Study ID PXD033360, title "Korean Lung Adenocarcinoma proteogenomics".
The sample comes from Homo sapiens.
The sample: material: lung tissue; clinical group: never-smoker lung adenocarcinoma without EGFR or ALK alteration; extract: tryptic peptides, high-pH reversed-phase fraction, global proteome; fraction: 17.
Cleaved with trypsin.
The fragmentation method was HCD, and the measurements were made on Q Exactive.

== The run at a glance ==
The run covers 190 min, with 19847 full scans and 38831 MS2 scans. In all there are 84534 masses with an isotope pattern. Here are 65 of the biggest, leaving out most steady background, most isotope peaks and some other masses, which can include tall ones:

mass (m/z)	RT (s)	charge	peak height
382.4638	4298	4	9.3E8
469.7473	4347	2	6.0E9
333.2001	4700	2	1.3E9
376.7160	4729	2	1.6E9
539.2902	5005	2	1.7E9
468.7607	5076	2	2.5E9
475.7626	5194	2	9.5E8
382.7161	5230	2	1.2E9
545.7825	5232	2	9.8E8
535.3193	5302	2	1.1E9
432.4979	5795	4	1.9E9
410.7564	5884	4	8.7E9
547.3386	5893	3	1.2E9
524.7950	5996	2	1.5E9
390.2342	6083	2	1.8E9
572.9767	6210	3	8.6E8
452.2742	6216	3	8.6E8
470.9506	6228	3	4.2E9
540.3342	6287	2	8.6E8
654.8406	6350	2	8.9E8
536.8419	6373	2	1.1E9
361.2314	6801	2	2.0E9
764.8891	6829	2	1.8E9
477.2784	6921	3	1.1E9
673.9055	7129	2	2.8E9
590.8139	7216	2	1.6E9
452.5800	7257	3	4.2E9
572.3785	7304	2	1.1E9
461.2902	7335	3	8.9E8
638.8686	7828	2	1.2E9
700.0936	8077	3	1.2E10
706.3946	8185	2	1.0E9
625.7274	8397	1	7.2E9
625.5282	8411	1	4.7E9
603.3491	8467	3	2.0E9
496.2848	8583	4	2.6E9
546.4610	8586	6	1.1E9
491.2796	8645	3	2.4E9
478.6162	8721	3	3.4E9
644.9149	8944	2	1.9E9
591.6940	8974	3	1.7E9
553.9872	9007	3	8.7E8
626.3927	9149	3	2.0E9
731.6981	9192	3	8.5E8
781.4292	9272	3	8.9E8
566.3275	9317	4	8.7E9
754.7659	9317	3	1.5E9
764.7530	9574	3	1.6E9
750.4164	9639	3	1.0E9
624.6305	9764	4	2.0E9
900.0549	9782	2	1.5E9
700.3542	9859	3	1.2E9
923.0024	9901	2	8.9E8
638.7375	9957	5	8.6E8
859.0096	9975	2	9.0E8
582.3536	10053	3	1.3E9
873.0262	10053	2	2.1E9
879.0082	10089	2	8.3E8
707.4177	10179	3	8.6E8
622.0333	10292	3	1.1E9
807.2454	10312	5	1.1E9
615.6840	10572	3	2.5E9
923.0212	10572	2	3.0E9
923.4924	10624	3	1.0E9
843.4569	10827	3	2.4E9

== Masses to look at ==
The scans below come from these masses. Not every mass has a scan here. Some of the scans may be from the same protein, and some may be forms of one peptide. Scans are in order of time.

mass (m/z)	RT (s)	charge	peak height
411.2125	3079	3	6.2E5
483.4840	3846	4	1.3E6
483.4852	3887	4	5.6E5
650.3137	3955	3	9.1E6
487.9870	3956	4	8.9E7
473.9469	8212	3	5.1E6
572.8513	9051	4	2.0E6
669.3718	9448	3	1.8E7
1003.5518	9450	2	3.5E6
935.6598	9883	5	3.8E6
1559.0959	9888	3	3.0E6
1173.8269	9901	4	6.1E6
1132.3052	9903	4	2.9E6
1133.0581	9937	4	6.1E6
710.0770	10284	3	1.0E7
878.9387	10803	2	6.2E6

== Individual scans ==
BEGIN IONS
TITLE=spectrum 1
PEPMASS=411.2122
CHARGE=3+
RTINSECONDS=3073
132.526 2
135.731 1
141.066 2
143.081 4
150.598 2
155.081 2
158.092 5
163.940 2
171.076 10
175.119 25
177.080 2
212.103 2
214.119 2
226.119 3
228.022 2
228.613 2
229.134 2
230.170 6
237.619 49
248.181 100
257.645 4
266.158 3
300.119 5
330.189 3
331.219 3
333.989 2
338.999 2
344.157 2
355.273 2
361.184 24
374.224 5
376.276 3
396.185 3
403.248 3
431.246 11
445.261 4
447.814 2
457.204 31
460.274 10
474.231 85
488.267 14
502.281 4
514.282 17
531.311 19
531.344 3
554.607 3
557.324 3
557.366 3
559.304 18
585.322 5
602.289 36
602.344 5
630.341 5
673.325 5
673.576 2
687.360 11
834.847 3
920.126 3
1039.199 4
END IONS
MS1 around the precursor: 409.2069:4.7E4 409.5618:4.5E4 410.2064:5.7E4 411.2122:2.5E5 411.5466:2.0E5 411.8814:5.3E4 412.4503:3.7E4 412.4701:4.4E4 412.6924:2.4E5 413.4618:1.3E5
What each peak is: 175.119 (y1 +R) | 361.184 (y3 +GE) | 474.231 (y4 +P[+15.9949]) | 237.619 (y4²⁺) | 602.289 (y6 +GA) | 673.325 (y7 +A) | 374.224 (b2 +[+229.1629]-GS) | 431.246 (b3 +G) | 488.267 (b4 +G) | 559.304 (b5 +A) | 630.341 (b6 +A) | 687.360 (b7 +G) | 158.092 (y1-NH3) | 344.157 (y3-NH3) | 457.204 (y4-NH3) | 228.613 (y4-H2O²⁺) | 403.248 (a3) | 460.274 (a4) | 531.311 (a5) | 602.344 (a6) | 143.081 (internal-AA) | 171.076 (internal-P[+15.9949]G) | 300.119 (internal-P[+15.9949]GE) | 230.170 (tag ion)
Putative IDs:
- [+229.1629]-GSGGAAGAP[+15.9949]GER, very likely, 90%

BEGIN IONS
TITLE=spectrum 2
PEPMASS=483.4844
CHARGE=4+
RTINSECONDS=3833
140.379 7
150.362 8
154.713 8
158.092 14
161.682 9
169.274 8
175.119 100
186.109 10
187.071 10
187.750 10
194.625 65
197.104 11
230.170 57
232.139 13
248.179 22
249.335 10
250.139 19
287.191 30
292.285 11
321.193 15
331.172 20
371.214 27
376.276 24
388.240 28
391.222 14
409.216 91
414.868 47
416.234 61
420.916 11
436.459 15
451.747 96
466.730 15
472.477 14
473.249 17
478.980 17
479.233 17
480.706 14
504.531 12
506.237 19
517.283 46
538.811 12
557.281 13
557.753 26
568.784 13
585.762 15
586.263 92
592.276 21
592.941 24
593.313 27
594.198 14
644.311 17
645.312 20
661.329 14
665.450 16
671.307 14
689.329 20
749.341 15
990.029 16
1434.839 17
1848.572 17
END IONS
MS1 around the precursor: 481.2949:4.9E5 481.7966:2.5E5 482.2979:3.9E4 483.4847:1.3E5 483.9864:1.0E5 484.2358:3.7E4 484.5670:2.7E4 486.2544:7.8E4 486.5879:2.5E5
What each peak is: 175.119 (y1 +R) | 388.240 (y3 +GR) | 194.625 (y3²⁺) | 331.172 (y6²⁺ +GSE) | 409.216 (y8²⁺ +GV) | 466.730 (y9²⁺ +D) | 414.868 (y12³⁺ +D[-18.0106]GR) | 287.191 (b1 +[+229.1629]-G) | 416.234 (b2 +E) | 517.283 (b3 +T) | 689.329 (b5 +GD) | 557.753 (b9²⁺) | 586.263 (b10²⁺ +G) | 158.092 (y1-NH3) | 371.214 (y3-NH3) | 186.109 (y3-NH3²⁺) | 250.139 (y4-H2O²⁺) | 644.311 (y6-NH3) | 749.341 (y15-H2O²⁺) | 478.980 (precursor-H2O⁴⁺) | 187.071 (internal-EG) | 230.170 (tag ion) | 479.233 (precursor-H2O⁴⁺ iso1)
Putative IDs:
- [+229.1629]-GETGDD[-18.0106]GRDGVGSEGRR, likely, 65%
- [+229.1629]-GETGD[-18.0106]DGRDGVGSEGRR, long shot, 10%
- [+229.1629]-GET[-18.0106]GDDGRDGVGSEGRR, long shot, 5%
- something else, long shot, 20%
Positional isomers that this scan does not fully resolve.

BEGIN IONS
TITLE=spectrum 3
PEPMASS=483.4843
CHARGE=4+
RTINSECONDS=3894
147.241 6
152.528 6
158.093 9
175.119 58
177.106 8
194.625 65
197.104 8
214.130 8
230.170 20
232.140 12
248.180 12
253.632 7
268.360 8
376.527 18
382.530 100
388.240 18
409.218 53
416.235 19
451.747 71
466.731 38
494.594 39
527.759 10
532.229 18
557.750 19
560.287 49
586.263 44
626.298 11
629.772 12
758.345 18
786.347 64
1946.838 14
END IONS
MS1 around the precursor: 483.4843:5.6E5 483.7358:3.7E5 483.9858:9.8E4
What each peak is: 175.119 (y1 +R) | 388.240 (y3 +GR) | 194.625 (y3²⁺) | 409.218 (y8²⁺) | 466.731 (y9²⁺ +D) | 382.530 (y11³⁺ +GR) | 758.345 (y15²⁺) | 416.235 (b2 +[+229.1629]-GE) | 786.347 (b6) | 557.750 (b9²⁺ +GRD) | 586.263 (b10²⁺ +G) | 158.093 (y1-NH3) | 214.130 (internal-GR) | 230.170 (tag ion)
Putative IDs:
- [+229.1629]-GETGD[-18.0106]DGRDGVGSEGRR, long shot, 20%
- [+229.1629]-GETGDD[-18.0106]GRDGVGSEGRR, long shot, 20%
- something else, toss-up, 60%
Positional isomers that this scan does not fully resolve.

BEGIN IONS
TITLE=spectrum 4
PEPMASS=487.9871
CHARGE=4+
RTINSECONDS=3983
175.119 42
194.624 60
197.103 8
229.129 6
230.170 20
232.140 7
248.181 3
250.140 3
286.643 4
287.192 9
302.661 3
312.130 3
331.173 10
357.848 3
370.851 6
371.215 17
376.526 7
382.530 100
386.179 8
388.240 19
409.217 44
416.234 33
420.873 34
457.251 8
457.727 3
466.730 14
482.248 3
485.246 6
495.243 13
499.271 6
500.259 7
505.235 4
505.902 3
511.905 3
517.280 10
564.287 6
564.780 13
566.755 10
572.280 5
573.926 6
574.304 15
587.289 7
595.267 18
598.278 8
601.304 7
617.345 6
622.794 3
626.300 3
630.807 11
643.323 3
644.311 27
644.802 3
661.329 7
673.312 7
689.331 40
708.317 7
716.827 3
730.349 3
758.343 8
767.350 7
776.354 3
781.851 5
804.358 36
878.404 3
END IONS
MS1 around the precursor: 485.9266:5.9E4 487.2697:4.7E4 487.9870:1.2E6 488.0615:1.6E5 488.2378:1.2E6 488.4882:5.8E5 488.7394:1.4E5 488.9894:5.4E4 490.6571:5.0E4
What each peak is: 175.119 (y1 +R) | 388.240 (y3 +GR) | 194.624 (y3²⁺) | 302.661 (y5²⁺ +SE) | 331.173 (y6²⁺ +G) | 409.217 (y8²⁺ +GV) | 466.730 (y9²⁺ +D) | 382.530 (y11³⁺ +GR) | 630.807 (y12²⁺ +D) | 420.873 (y12³⁺) | 767.350 (y15²⁺ +TGD) | 511.905 (y15³⁺) | 287.192 (b1 +[+229.1629]-G) | 416.234 (b2 +E) | 517.280 (b3 +T) | 574.304 (b4 +G) | 689.331 (b5 +D) | 804.358 (b6 +D) | 566.755 (b9²⁺ +GRD) | 595.267 (b10²⁺ +G) | 644.802 (b11²⁺ +V) | 673.312 (b12²⁺ +G) | 716.827 (b13²⁺ +S) | 371.215 (y3-NH3) | 500.259 (y4-NH3) | 250.140 (y4-H2O²⁺) | 587.289 (y5-NH3) | 643.323 (y6-H2O) | 644.311 (y6-NH3) | 457.727 (y9-H2O²⁺) | 564.287 (y11-H2O²⁺) | 564.780 (y11-NH3²⁺) | 758.343 (y15-H2O²⁺) | 499.271 (b3-H2O) | 708.317 (b13-NH3²⁺) | 386.179 (internal-GRDG) | 230.170 (tag ion)
Putative IDs:
- [+229.1629]-GETGDDGRDGVGSEGRR, near certain, 99%

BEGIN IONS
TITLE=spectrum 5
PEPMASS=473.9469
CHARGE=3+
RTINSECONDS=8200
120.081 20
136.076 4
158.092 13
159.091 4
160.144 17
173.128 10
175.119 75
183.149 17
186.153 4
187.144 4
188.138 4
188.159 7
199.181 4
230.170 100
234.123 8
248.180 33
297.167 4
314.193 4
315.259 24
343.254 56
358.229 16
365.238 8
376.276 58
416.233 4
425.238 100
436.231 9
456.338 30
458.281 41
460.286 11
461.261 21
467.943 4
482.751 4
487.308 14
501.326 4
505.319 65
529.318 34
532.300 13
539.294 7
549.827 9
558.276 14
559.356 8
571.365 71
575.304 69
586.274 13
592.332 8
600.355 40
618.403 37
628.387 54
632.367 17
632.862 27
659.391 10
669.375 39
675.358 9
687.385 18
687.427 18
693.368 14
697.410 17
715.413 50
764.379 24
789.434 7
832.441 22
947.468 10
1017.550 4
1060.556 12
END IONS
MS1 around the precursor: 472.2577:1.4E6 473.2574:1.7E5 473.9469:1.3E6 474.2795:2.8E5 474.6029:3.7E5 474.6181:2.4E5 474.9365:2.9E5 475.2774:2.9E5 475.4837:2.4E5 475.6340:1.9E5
What each peak is: 175.119 (y1 +R) | 592.332 (y4 +NFR) | 425.238 (y7²⁺ +GSI) | 482.751 (y8²⁺ +D) | 539.294 (y9²⁺ +L) | 343.254 (b1 +[+229.1629]-L) | 456.338 (b2 +L) | 571.365 (b3 +D) | 628.387 (b4 +G) | 715.413 (b5 +S) | 158.092 (y1-NH3) | 314.193 (y2-NH3) | 461.261 (y3-NH3) | 575.304 (y4-NH3) | 832.441 (y7-NH3) | 416.233 (y7-H2O²⁺) | 947.468 (y8-NH3) | 1060.556 (y9-NH3) | 697.410 (b5-H2O) | 315.259 (a1) | 687.427 (a5) | 467.943 (precursor-H2O³⁺) | 120.081 (immonium F) | 230.170 (tag ion)
Putative IDs:
- [+229.1629]-LLDGSINFRR, near certain, 99%

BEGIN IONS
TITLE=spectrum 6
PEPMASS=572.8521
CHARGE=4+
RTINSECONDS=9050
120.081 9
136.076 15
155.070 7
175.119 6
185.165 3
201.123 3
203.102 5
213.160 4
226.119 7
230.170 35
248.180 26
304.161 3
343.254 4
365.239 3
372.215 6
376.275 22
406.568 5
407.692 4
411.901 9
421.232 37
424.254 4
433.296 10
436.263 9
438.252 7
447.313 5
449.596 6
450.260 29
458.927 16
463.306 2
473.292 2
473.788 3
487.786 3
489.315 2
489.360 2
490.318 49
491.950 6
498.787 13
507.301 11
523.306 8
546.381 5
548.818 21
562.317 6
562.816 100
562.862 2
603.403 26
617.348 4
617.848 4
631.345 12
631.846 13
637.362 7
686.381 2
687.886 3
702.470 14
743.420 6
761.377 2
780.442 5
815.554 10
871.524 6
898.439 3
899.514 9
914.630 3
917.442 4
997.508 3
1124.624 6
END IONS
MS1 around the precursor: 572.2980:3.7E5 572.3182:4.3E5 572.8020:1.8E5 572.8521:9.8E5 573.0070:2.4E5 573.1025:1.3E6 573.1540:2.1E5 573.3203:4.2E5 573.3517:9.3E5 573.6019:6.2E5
What each peak is: 376.275 (y1 +K[+229.1629]) | 433.296 (y2 +G) | 490.318 (y3 +G) | 603.403 (y4 +L) | 702.470 (y5 +V) | 815.554 (y6 +L) | 914.630 (y7 +V) | 743.420 (b4) | 372.215 (b4²⁺) | 899.514 (b6 +GV) | 450.260 (b6²⁺) | 498.787 (b7²⁺ +P) | 1124.624 (b8 +Q) | 562.816 (b8²⁺) | 631.345 (b9²⁺ +H) | 421.232 (b9³⁺) | 687.886 (b10²⁺ +L) | 458.927 (b10³⁺) | 491.950 (b11³⁺ +V) | 473.292 (y3-NH3) | 871.524 (a6) | 185.165 (internal-LV-CO) | 213.160 (internal-LV) | 226.119 (internal-PQ) | 463.306 (internal-HLVL) | 230.170 (tag ion) | 631.846 (b9²⁺ iso1)
Putative IDs:
- [+229.1629]-RIEDGVPQHLVLVLGGK[+229.1629], near certain, 98%

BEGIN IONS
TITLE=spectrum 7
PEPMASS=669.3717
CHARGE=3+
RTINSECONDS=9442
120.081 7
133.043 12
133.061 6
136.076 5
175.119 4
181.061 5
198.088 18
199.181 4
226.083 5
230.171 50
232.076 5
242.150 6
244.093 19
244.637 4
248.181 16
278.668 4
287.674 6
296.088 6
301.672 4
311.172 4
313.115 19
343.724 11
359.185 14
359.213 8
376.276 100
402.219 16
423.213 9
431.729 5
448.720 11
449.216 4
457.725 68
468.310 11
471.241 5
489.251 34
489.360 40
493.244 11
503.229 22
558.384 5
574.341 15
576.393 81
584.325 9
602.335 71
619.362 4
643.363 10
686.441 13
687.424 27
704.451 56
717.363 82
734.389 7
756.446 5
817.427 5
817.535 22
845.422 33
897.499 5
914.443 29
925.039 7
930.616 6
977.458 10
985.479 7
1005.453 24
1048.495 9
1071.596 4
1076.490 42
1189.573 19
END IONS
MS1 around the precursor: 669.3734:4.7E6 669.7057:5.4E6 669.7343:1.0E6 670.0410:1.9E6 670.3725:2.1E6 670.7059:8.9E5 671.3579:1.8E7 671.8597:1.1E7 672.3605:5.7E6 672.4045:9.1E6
What each peak is: 376.276 (y1 +K[+229.1629]) | 489.360 (y2 +I) | 576.393 (y3 +S) | 704.451 (y4 +Q) | 817.535 (y5 +I) | 930.616 (y6 +L) | 402.219 (b2 +[+229.1629]-GD) | 489.251 (b3 +S) | 602.335 (b4 +I) | 717.363 (b5 +D) | 845.422 (b6 +Q) | 1005.453 (b7 +C[+57.0215]) | 1076.490 (b8 +A) | 1189.573 (b9 +L) | 558.384 (y3-H2O) | 686.441 (y4-H2O) | 687.424 (y4-NH3) | 343.724 (y4-H2O²⁺) | 471.241 (b3-H2O) | 584.325 (b4-H2O) | 574.341 (a4) | 817.427 (a6) | 977.458 (a7) | 1048.495 (a8) | 232.076 (internal-C[+57.0215]A) | 242.150 (internal-IQ) | 244.093 (internal-DQ) | 133.043 (immonium C(cam)) | 230.171 (tag ion)
Putative IDs:
- [+229.1629]-GDSIDQC[+57.0215]ALIQSIK[+229.1629], near certain, 99%

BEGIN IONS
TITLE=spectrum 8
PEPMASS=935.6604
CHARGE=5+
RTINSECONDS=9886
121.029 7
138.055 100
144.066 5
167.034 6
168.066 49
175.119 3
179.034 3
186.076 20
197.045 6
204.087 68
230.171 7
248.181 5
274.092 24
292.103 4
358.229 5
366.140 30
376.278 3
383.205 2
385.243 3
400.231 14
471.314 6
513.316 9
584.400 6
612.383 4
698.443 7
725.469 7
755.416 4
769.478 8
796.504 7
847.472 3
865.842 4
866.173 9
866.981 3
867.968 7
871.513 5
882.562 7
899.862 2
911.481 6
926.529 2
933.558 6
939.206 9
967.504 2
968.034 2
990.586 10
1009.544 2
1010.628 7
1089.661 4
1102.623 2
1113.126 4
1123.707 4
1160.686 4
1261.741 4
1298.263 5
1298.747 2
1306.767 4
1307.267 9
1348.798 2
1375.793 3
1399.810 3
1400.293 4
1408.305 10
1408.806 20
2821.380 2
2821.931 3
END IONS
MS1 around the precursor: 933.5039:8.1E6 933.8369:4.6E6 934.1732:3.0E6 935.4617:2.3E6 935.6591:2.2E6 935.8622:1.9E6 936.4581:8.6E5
What each peak is: 175.119 (y1 +R) | 400.231 (y4 +PAG) | 513.316 (y5 +L) | 612.383 (y6 +V) | 725.469 (y7 +L) | 796.504 (y8 +A) | 933.558 (y9 +H) | 990.586 (y10 +G) | 1089.661 (y11 +V) | 1160.686 (y12 +A) | 1261.741 (y13 +T) | 1375.793 (y14 +N) | 358.229 (b1 +[+229.1629]-Q) | 471.314 (b2 +L) | 584.400 (b3 +I) | 698.443 (b4 +N) | 769.478 (b5 +A) | 882.562 (b6 +L) | 1010.628 (b7 +Q) | 1123.707 (b8 +I) | 383.205 (y4-NH3) | 138.055 (ox HexNAc fragment) | 144.066 (ox HexNAc fragment) | 168.066 (ox HexNAc-2H2O) | 186.076 (ox HexNAc-H2O) | 204.087 (ox HexNAc) | 366.140 (ox HexHexNAc) | 871.513 (Y0³⁺) | 939.206 (Y1³⁺) | 1306.767 (Y0²⁺) | 1408.305 (Y1²⁺) | 230.171 (tag ion) | 1307.267 (Y0²⁺ iso1) | 1408.806 (Y1²⁺ iso1)
Putative IDs:
- [+229.1629]-QLINALQINNTAVGHALVLPAGR plus an N-glycan near 2061 Da; its composition is open, taking the precursor as the M+1 isotope peak, very likely, 90%

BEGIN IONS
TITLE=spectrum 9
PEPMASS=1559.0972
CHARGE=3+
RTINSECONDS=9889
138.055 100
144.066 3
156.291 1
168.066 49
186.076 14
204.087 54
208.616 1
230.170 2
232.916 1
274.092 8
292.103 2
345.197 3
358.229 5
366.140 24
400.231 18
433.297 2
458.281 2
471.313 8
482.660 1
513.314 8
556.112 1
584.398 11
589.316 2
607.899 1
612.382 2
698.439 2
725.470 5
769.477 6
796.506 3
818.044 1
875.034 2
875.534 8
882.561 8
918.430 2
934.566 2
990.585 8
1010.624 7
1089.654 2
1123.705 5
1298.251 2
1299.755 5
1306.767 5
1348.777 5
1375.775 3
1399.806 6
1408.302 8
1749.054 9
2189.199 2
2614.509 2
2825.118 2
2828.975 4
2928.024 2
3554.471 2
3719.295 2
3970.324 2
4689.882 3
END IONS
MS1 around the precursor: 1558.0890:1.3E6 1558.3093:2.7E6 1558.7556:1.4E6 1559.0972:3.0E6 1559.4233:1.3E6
What each peak is: 400.231 (y4) | 513.314 (y5 +L) | 612.382 (y6 +V) | 725.470 (y7 +L) | 796.506 (y8 +A) | 990.585 (y10 +GH) | 1089.654 (y11 +V) | 1375.775 (y14 +NTA) | 358.229 (b1 +[+229.1629]-Q) | 471.313 (b2 +L) | 584.398 (b3 +I) | 698.439 (b4 +N) | 769.477 (b5 +A) | 882.561 (b6 +L) | 1010.624 (b7 +Q) | 1123.705 (b8 +I) | 138.055 (ox HexNAc fragment) | 144.066 (ox HexNAc fragment) | 168.066 (ox HexNAc-2H2O) | 186.076 (ox HexNAc-H2O) | 204.087 (ox HexNAc) | 366.140 (ox HexHexNAc) | 1306.767 (Y0²⁺) | 1408.302 (Y1²⁺) | 230.170 (tag ion)
Putative IDs:
- [+229.1629]-QLINALQINNTAVGHALVLPAGR with an N-glycan of about 2061 Da, composition not settled, taking the precursor as the M+2 isotope peak, very likely, 90%

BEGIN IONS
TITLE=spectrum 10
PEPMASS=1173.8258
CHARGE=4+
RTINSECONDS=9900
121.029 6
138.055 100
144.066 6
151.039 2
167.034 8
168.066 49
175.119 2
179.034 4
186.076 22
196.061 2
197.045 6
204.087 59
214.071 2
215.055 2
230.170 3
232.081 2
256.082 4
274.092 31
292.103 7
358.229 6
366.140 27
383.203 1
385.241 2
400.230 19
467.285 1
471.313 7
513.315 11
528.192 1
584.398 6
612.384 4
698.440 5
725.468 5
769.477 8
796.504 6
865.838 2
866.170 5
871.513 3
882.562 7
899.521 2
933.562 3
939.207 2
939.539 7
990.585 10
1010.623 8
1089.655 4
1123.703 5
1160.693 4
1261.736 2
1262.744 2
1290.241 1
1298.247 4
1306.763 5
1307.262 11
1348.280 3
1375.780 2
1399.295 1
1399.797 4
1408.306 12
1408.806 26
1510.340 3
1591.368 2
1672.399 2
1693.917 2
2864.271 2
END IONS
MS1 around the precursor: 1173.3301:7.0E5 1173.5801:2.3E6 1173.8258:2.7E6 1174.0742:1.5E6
What each peak is: no ion series assigned
Putative IDs: unassigned

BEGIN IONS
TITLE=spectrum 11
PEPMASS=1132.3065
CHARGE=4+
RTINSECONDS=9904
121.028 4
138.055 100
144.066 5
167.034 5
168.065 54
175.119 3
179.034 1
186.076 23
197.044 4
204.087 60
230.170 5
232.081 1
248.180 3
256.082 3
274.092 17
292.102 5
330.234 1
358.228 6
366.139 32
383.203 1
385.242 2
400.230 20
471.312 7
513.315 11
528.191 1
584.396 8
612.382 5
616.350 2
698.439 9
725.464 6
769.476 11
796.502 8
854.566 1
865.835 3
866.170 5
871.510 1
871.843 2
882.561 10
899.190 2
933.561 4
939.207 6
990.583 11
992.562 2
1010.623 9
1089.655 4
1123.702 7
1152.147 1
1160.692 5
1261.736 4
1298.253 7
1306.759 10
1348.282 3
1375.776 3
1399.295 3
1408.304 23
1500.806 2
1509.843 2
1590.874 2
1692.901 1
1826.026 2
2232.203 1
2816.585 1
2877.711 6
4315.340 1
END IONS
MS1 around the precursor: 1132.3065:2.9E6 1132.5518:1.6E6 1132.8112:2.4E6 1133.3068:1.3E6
What each peak is: 175.119 (y1 +R) | 400.230 (y4 +PAG) | 513.315 (y5 +L) | 612.382 (y6 +V) | 725.464 (y7 +L) | 796.502 (y8 +A) | 933.561 (y9 +H) | 990.583 (y10 +G) | 1089.655 (y11 +V) | 1160.692 (y12 +A) | 1261.736 (y13 +T) | 1375.776 (y14 +N) | 358.228 (b1 +[+229.1629]-Q) | 471.312 (b2 +L) | 584.396 (b3 +I) | 698.439 (b4 +N) | 769.476 (b5 +A) | 882.561 (b6 +L) | 1010.623 (b7 +Q) | 1123.702 (b8 +I) | 383.203 (y4-NH3) | 1826.026 (y18-H2O) | 992.562 (b17-NH3²⁺) | 330.234 (a1) | 854.566 (a6) | 138.055 (ox HexNAc fragment) | 144.066 (ox HexNAc fragment) | 168.065 (ox HexNAc-2H2O) | 186.076 (ox HexNAc-H2O) | 204.087 (ox HexNAc) | 274.092 (ox NeuAc-H2O) | 292.102 (ox NeuAc) | 366.139 (ox HexHexNAc) | 528.191 (ox Hex2HexNAc) | 871.510 (Y0³⁺) | 939.207 (Y1³⁺) | 1306.759 (Y0²⁺) | 1408.304 (Y1²⁺) | 1509.843 (Y2²⁺) | 1590.874 (Y3²⁺) | 230.170 (tag ion) | 871.843 (Y0³⁺ iso1)
Putative IDs:
- [+229.1629]-QLINALQIN[+1913.6770]NTAVGHALVLPAGR, very likely, 90%

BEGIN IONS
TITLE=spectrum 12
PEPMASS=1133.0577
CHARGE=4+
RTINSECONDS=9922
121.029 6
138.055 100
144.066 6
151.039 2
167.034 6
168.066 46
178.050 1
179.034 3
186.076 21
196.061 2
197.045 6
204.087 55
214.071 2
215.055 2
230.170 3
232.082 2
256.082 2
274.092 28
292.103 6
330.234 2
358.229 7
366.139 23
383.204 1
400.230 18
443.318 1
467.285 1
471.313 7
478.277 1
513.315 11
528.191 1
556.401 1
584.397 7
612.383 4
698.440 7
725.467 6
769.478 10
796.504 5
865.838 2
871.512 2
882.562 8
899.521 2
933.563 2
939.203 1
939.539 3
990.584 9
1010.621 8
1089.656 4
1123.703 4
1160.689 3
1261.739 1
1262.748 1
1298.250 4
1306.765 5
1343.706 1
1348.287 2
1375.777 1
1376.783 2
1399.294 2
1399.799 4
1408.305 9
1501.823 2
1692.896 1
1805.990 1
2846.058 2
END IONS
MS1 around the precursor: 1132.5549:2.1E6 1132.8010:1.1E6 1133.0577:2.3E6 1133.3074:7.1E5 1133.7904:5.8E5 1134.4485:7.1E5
What each peak is: 400.230 (y4) | 513.315 (y5 +L) | 612.383 (y6 +V) | 725.467 (y7 +L) | 796.504 (y8 +A) | 933.563 (y9 +H) | 467.285 (y9²⁺) | 990.584 (y10 +G) | 1089.656 (y11 +V) | 1160.689 (y12 +A) | 1261.739 (y13 +T) | 1375.777 (y14 +N) | 358.229 (b1 +[+229.1629]-Q) | 471.313 (b2 +L) | 584.397 (b3 +I) | 698.440 (b4 +N) | 769.478 (b5 +A) | 882.562 (b6 +L) | 1010.621 (b7 +Q) | 1123.703 (b8 +I) | 383.204 (y4-NH3) | 330.234 (a1) | 443.318 (a2) | 556.401 (a3) | 138.055 (ox HexNAc fragment) | 144.066 (ox HexNAc fragment) | 168.066 (ox HexNAc-2H2O) | 186.076 (ox HexNAc-H2O) | 204.087 (ox HexNAc) | 366.139 (ox HexHexNAc) | 528.191 (ox Hex2HexNAc) | 871.512 (Y0³⁺) | 939.203 (Y1³⁺) | 1306.765 (Y0²⁺) | 1408.305 (Y1²⁺) | 230.170 (tag ion) | 939.539 (Y1³⁺ iso1) | 1262.748 (y13 iso1) | 1376.783 (y14 iso1)
Putative IDs:
- [+229.1629]-QLINALQINNTAVGHALVLPAGR carrying about 1915 Da of N-glycan of unsettled composition, taking the precursor as the M+2 isotope peak, very likely, 90%

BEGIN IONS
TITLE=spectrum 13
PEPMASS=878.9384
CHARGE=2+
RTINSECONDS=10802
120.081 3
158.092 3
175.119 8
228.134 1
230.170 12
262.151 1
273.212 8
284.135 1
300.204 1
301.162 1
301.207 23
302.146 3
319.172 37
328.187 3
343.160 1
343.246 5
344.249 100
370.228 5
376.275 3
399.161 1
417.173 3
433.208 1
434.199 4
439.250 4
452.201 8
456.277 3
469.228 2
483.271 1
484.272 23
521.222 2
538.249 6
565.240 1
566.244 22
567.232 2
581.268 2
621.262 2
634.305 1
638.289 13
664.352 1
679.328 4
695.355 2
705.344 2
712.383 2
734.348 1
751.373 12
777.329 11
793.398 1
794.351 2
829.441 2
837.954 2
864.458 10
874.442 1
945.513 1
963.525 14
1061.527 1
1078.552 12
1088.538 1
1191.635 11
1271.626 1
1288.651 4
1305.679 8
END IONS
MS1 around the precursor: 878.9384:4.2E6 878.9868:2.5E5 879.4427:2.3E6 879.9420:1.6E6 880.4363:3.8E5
What each peak is: 175.119 (y1 +R) | 262.151 (y2 +S) | 319.172 (y3 +G) | 434.199 (y4 +D) | 581.268 (y5 +F) | 638.289 (y6 +G) | 751.373 (y7 +L) | 864.458 (y8 +I) | 963.525 (y9 +V) | 1078.552 (y10 +D) | 1191.635 (y11 +L) | 1305.679 (y12 +N) | 301.207 (b1 +[+229.1629]-A) | 452.201 (b2 +C[+47.9847]) | 566.244 (b3 +N) | 679.328 (b4 +L) | 794.351 (b5 +D) | 158.092 (y1-NH3) | 301.162 (y3-H2O) | 302.146 (y3-NH3) | 417.173 (y4-NH3) | 621.262 (y6-NH3) | 734.348 (y7-NH3) | 945.513 (y9-H2O) | 1061.527 (y10-NH3) | 1288.651 (y12-NH3) | 777.329 (b5-NH3) | 273.212 (a1) | 538.249 (a3) | 228.134 (internal-NL) | 328.187 (internal-LDV) | 343.160 (internal-NLD) | 433.208 (internal-LGFD) | 120.081 (immonium F) | 230.170 (tag ion)
Putative IDs:
- [+229.1629]-AC[+47.9847]NLDVILGFDGSR, very likely, 90%

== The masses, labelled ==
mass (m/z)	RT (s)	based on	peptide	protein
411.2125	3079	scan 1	[+229.1629]-GSGGAAGAP[+15.9949]GER	COL6A3
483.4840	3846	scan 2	[+229.1629]-GETGDD[-18.0106]GRDGVGSEGRR (uncertain)	COL6A3, if the peptide is right
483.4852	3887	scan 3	[+229.1629]-GETGD[-18.0106]DGRDGVGSEGRR (only a guess)	COL6A3, if the peptide is right
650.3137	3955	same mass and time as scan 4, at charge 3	[+229.1629]-GETGDDGRDGVGSEGRR	COL6A3
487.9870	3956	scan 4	[+229.1629]-GETGDDGRDGVGSEGRR	COL6A3
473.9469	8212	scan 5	[+229.1629]-LLDGSINFRR	COL6A3
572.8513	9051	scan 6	[+229.1629]-RIEDGVPQHLVLVLGGK[+229.1629]	COL6A3
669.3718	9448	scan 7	[+229.1629]-GDSIDQC[+57.0215]ALIQSIK[+229.1629]	COL6A3
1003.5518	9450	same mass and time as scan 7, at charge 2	[+229.1629]-GDSIDQC[+57.0215]ALIQSIK[+229.1629]	COL6A3
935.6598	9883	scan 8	[+229.1629]-QLINALQINNTAVGHALVLPAGR, glycosylated (about 2061 Da of glycan, composition uncertain), taking the precursor as the M+1 isotope peak	COL6A3
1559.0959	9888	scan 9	[+229.1629]-QLINALQINNTAVGHALVLPAGR carrying about 2061 Da of N-glycan of unsettled composition, taking the precursor as the M+2 isotope peak	COL6A3
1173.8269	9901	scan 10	unknown	-
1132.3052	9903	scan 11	[+229.1629]-QLINALQIN[+1913.6770]NTAVGHALVLPAGR	COL6A3
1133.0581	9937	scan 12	[+229.1629]-QLINALQINNTAVGHALVLPAGR with an N-glycan of about 1915 Da, composition not settled, taking the precursor as the M+2 isotope peak	COL6A3
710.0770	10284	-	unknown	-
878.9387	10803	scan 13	[+229.1629]-AC[+47.9847]NLDVILGFDGSR	COL6A3

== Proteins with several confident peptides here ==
- Scans 1, 4, 5, 6, 7, 8, 9, 11, 12 and 13: 7 peptides of Collagen alpha-3(VI) chain (COL6A3, P12111). These scans cover residues 1535-1551, 1643-1652, 1834-1847, 2252-2263, 2291-2307, 2371-2384 and 2550-2572 of its 3177 residues. Scans 2 and 3 may belong here too.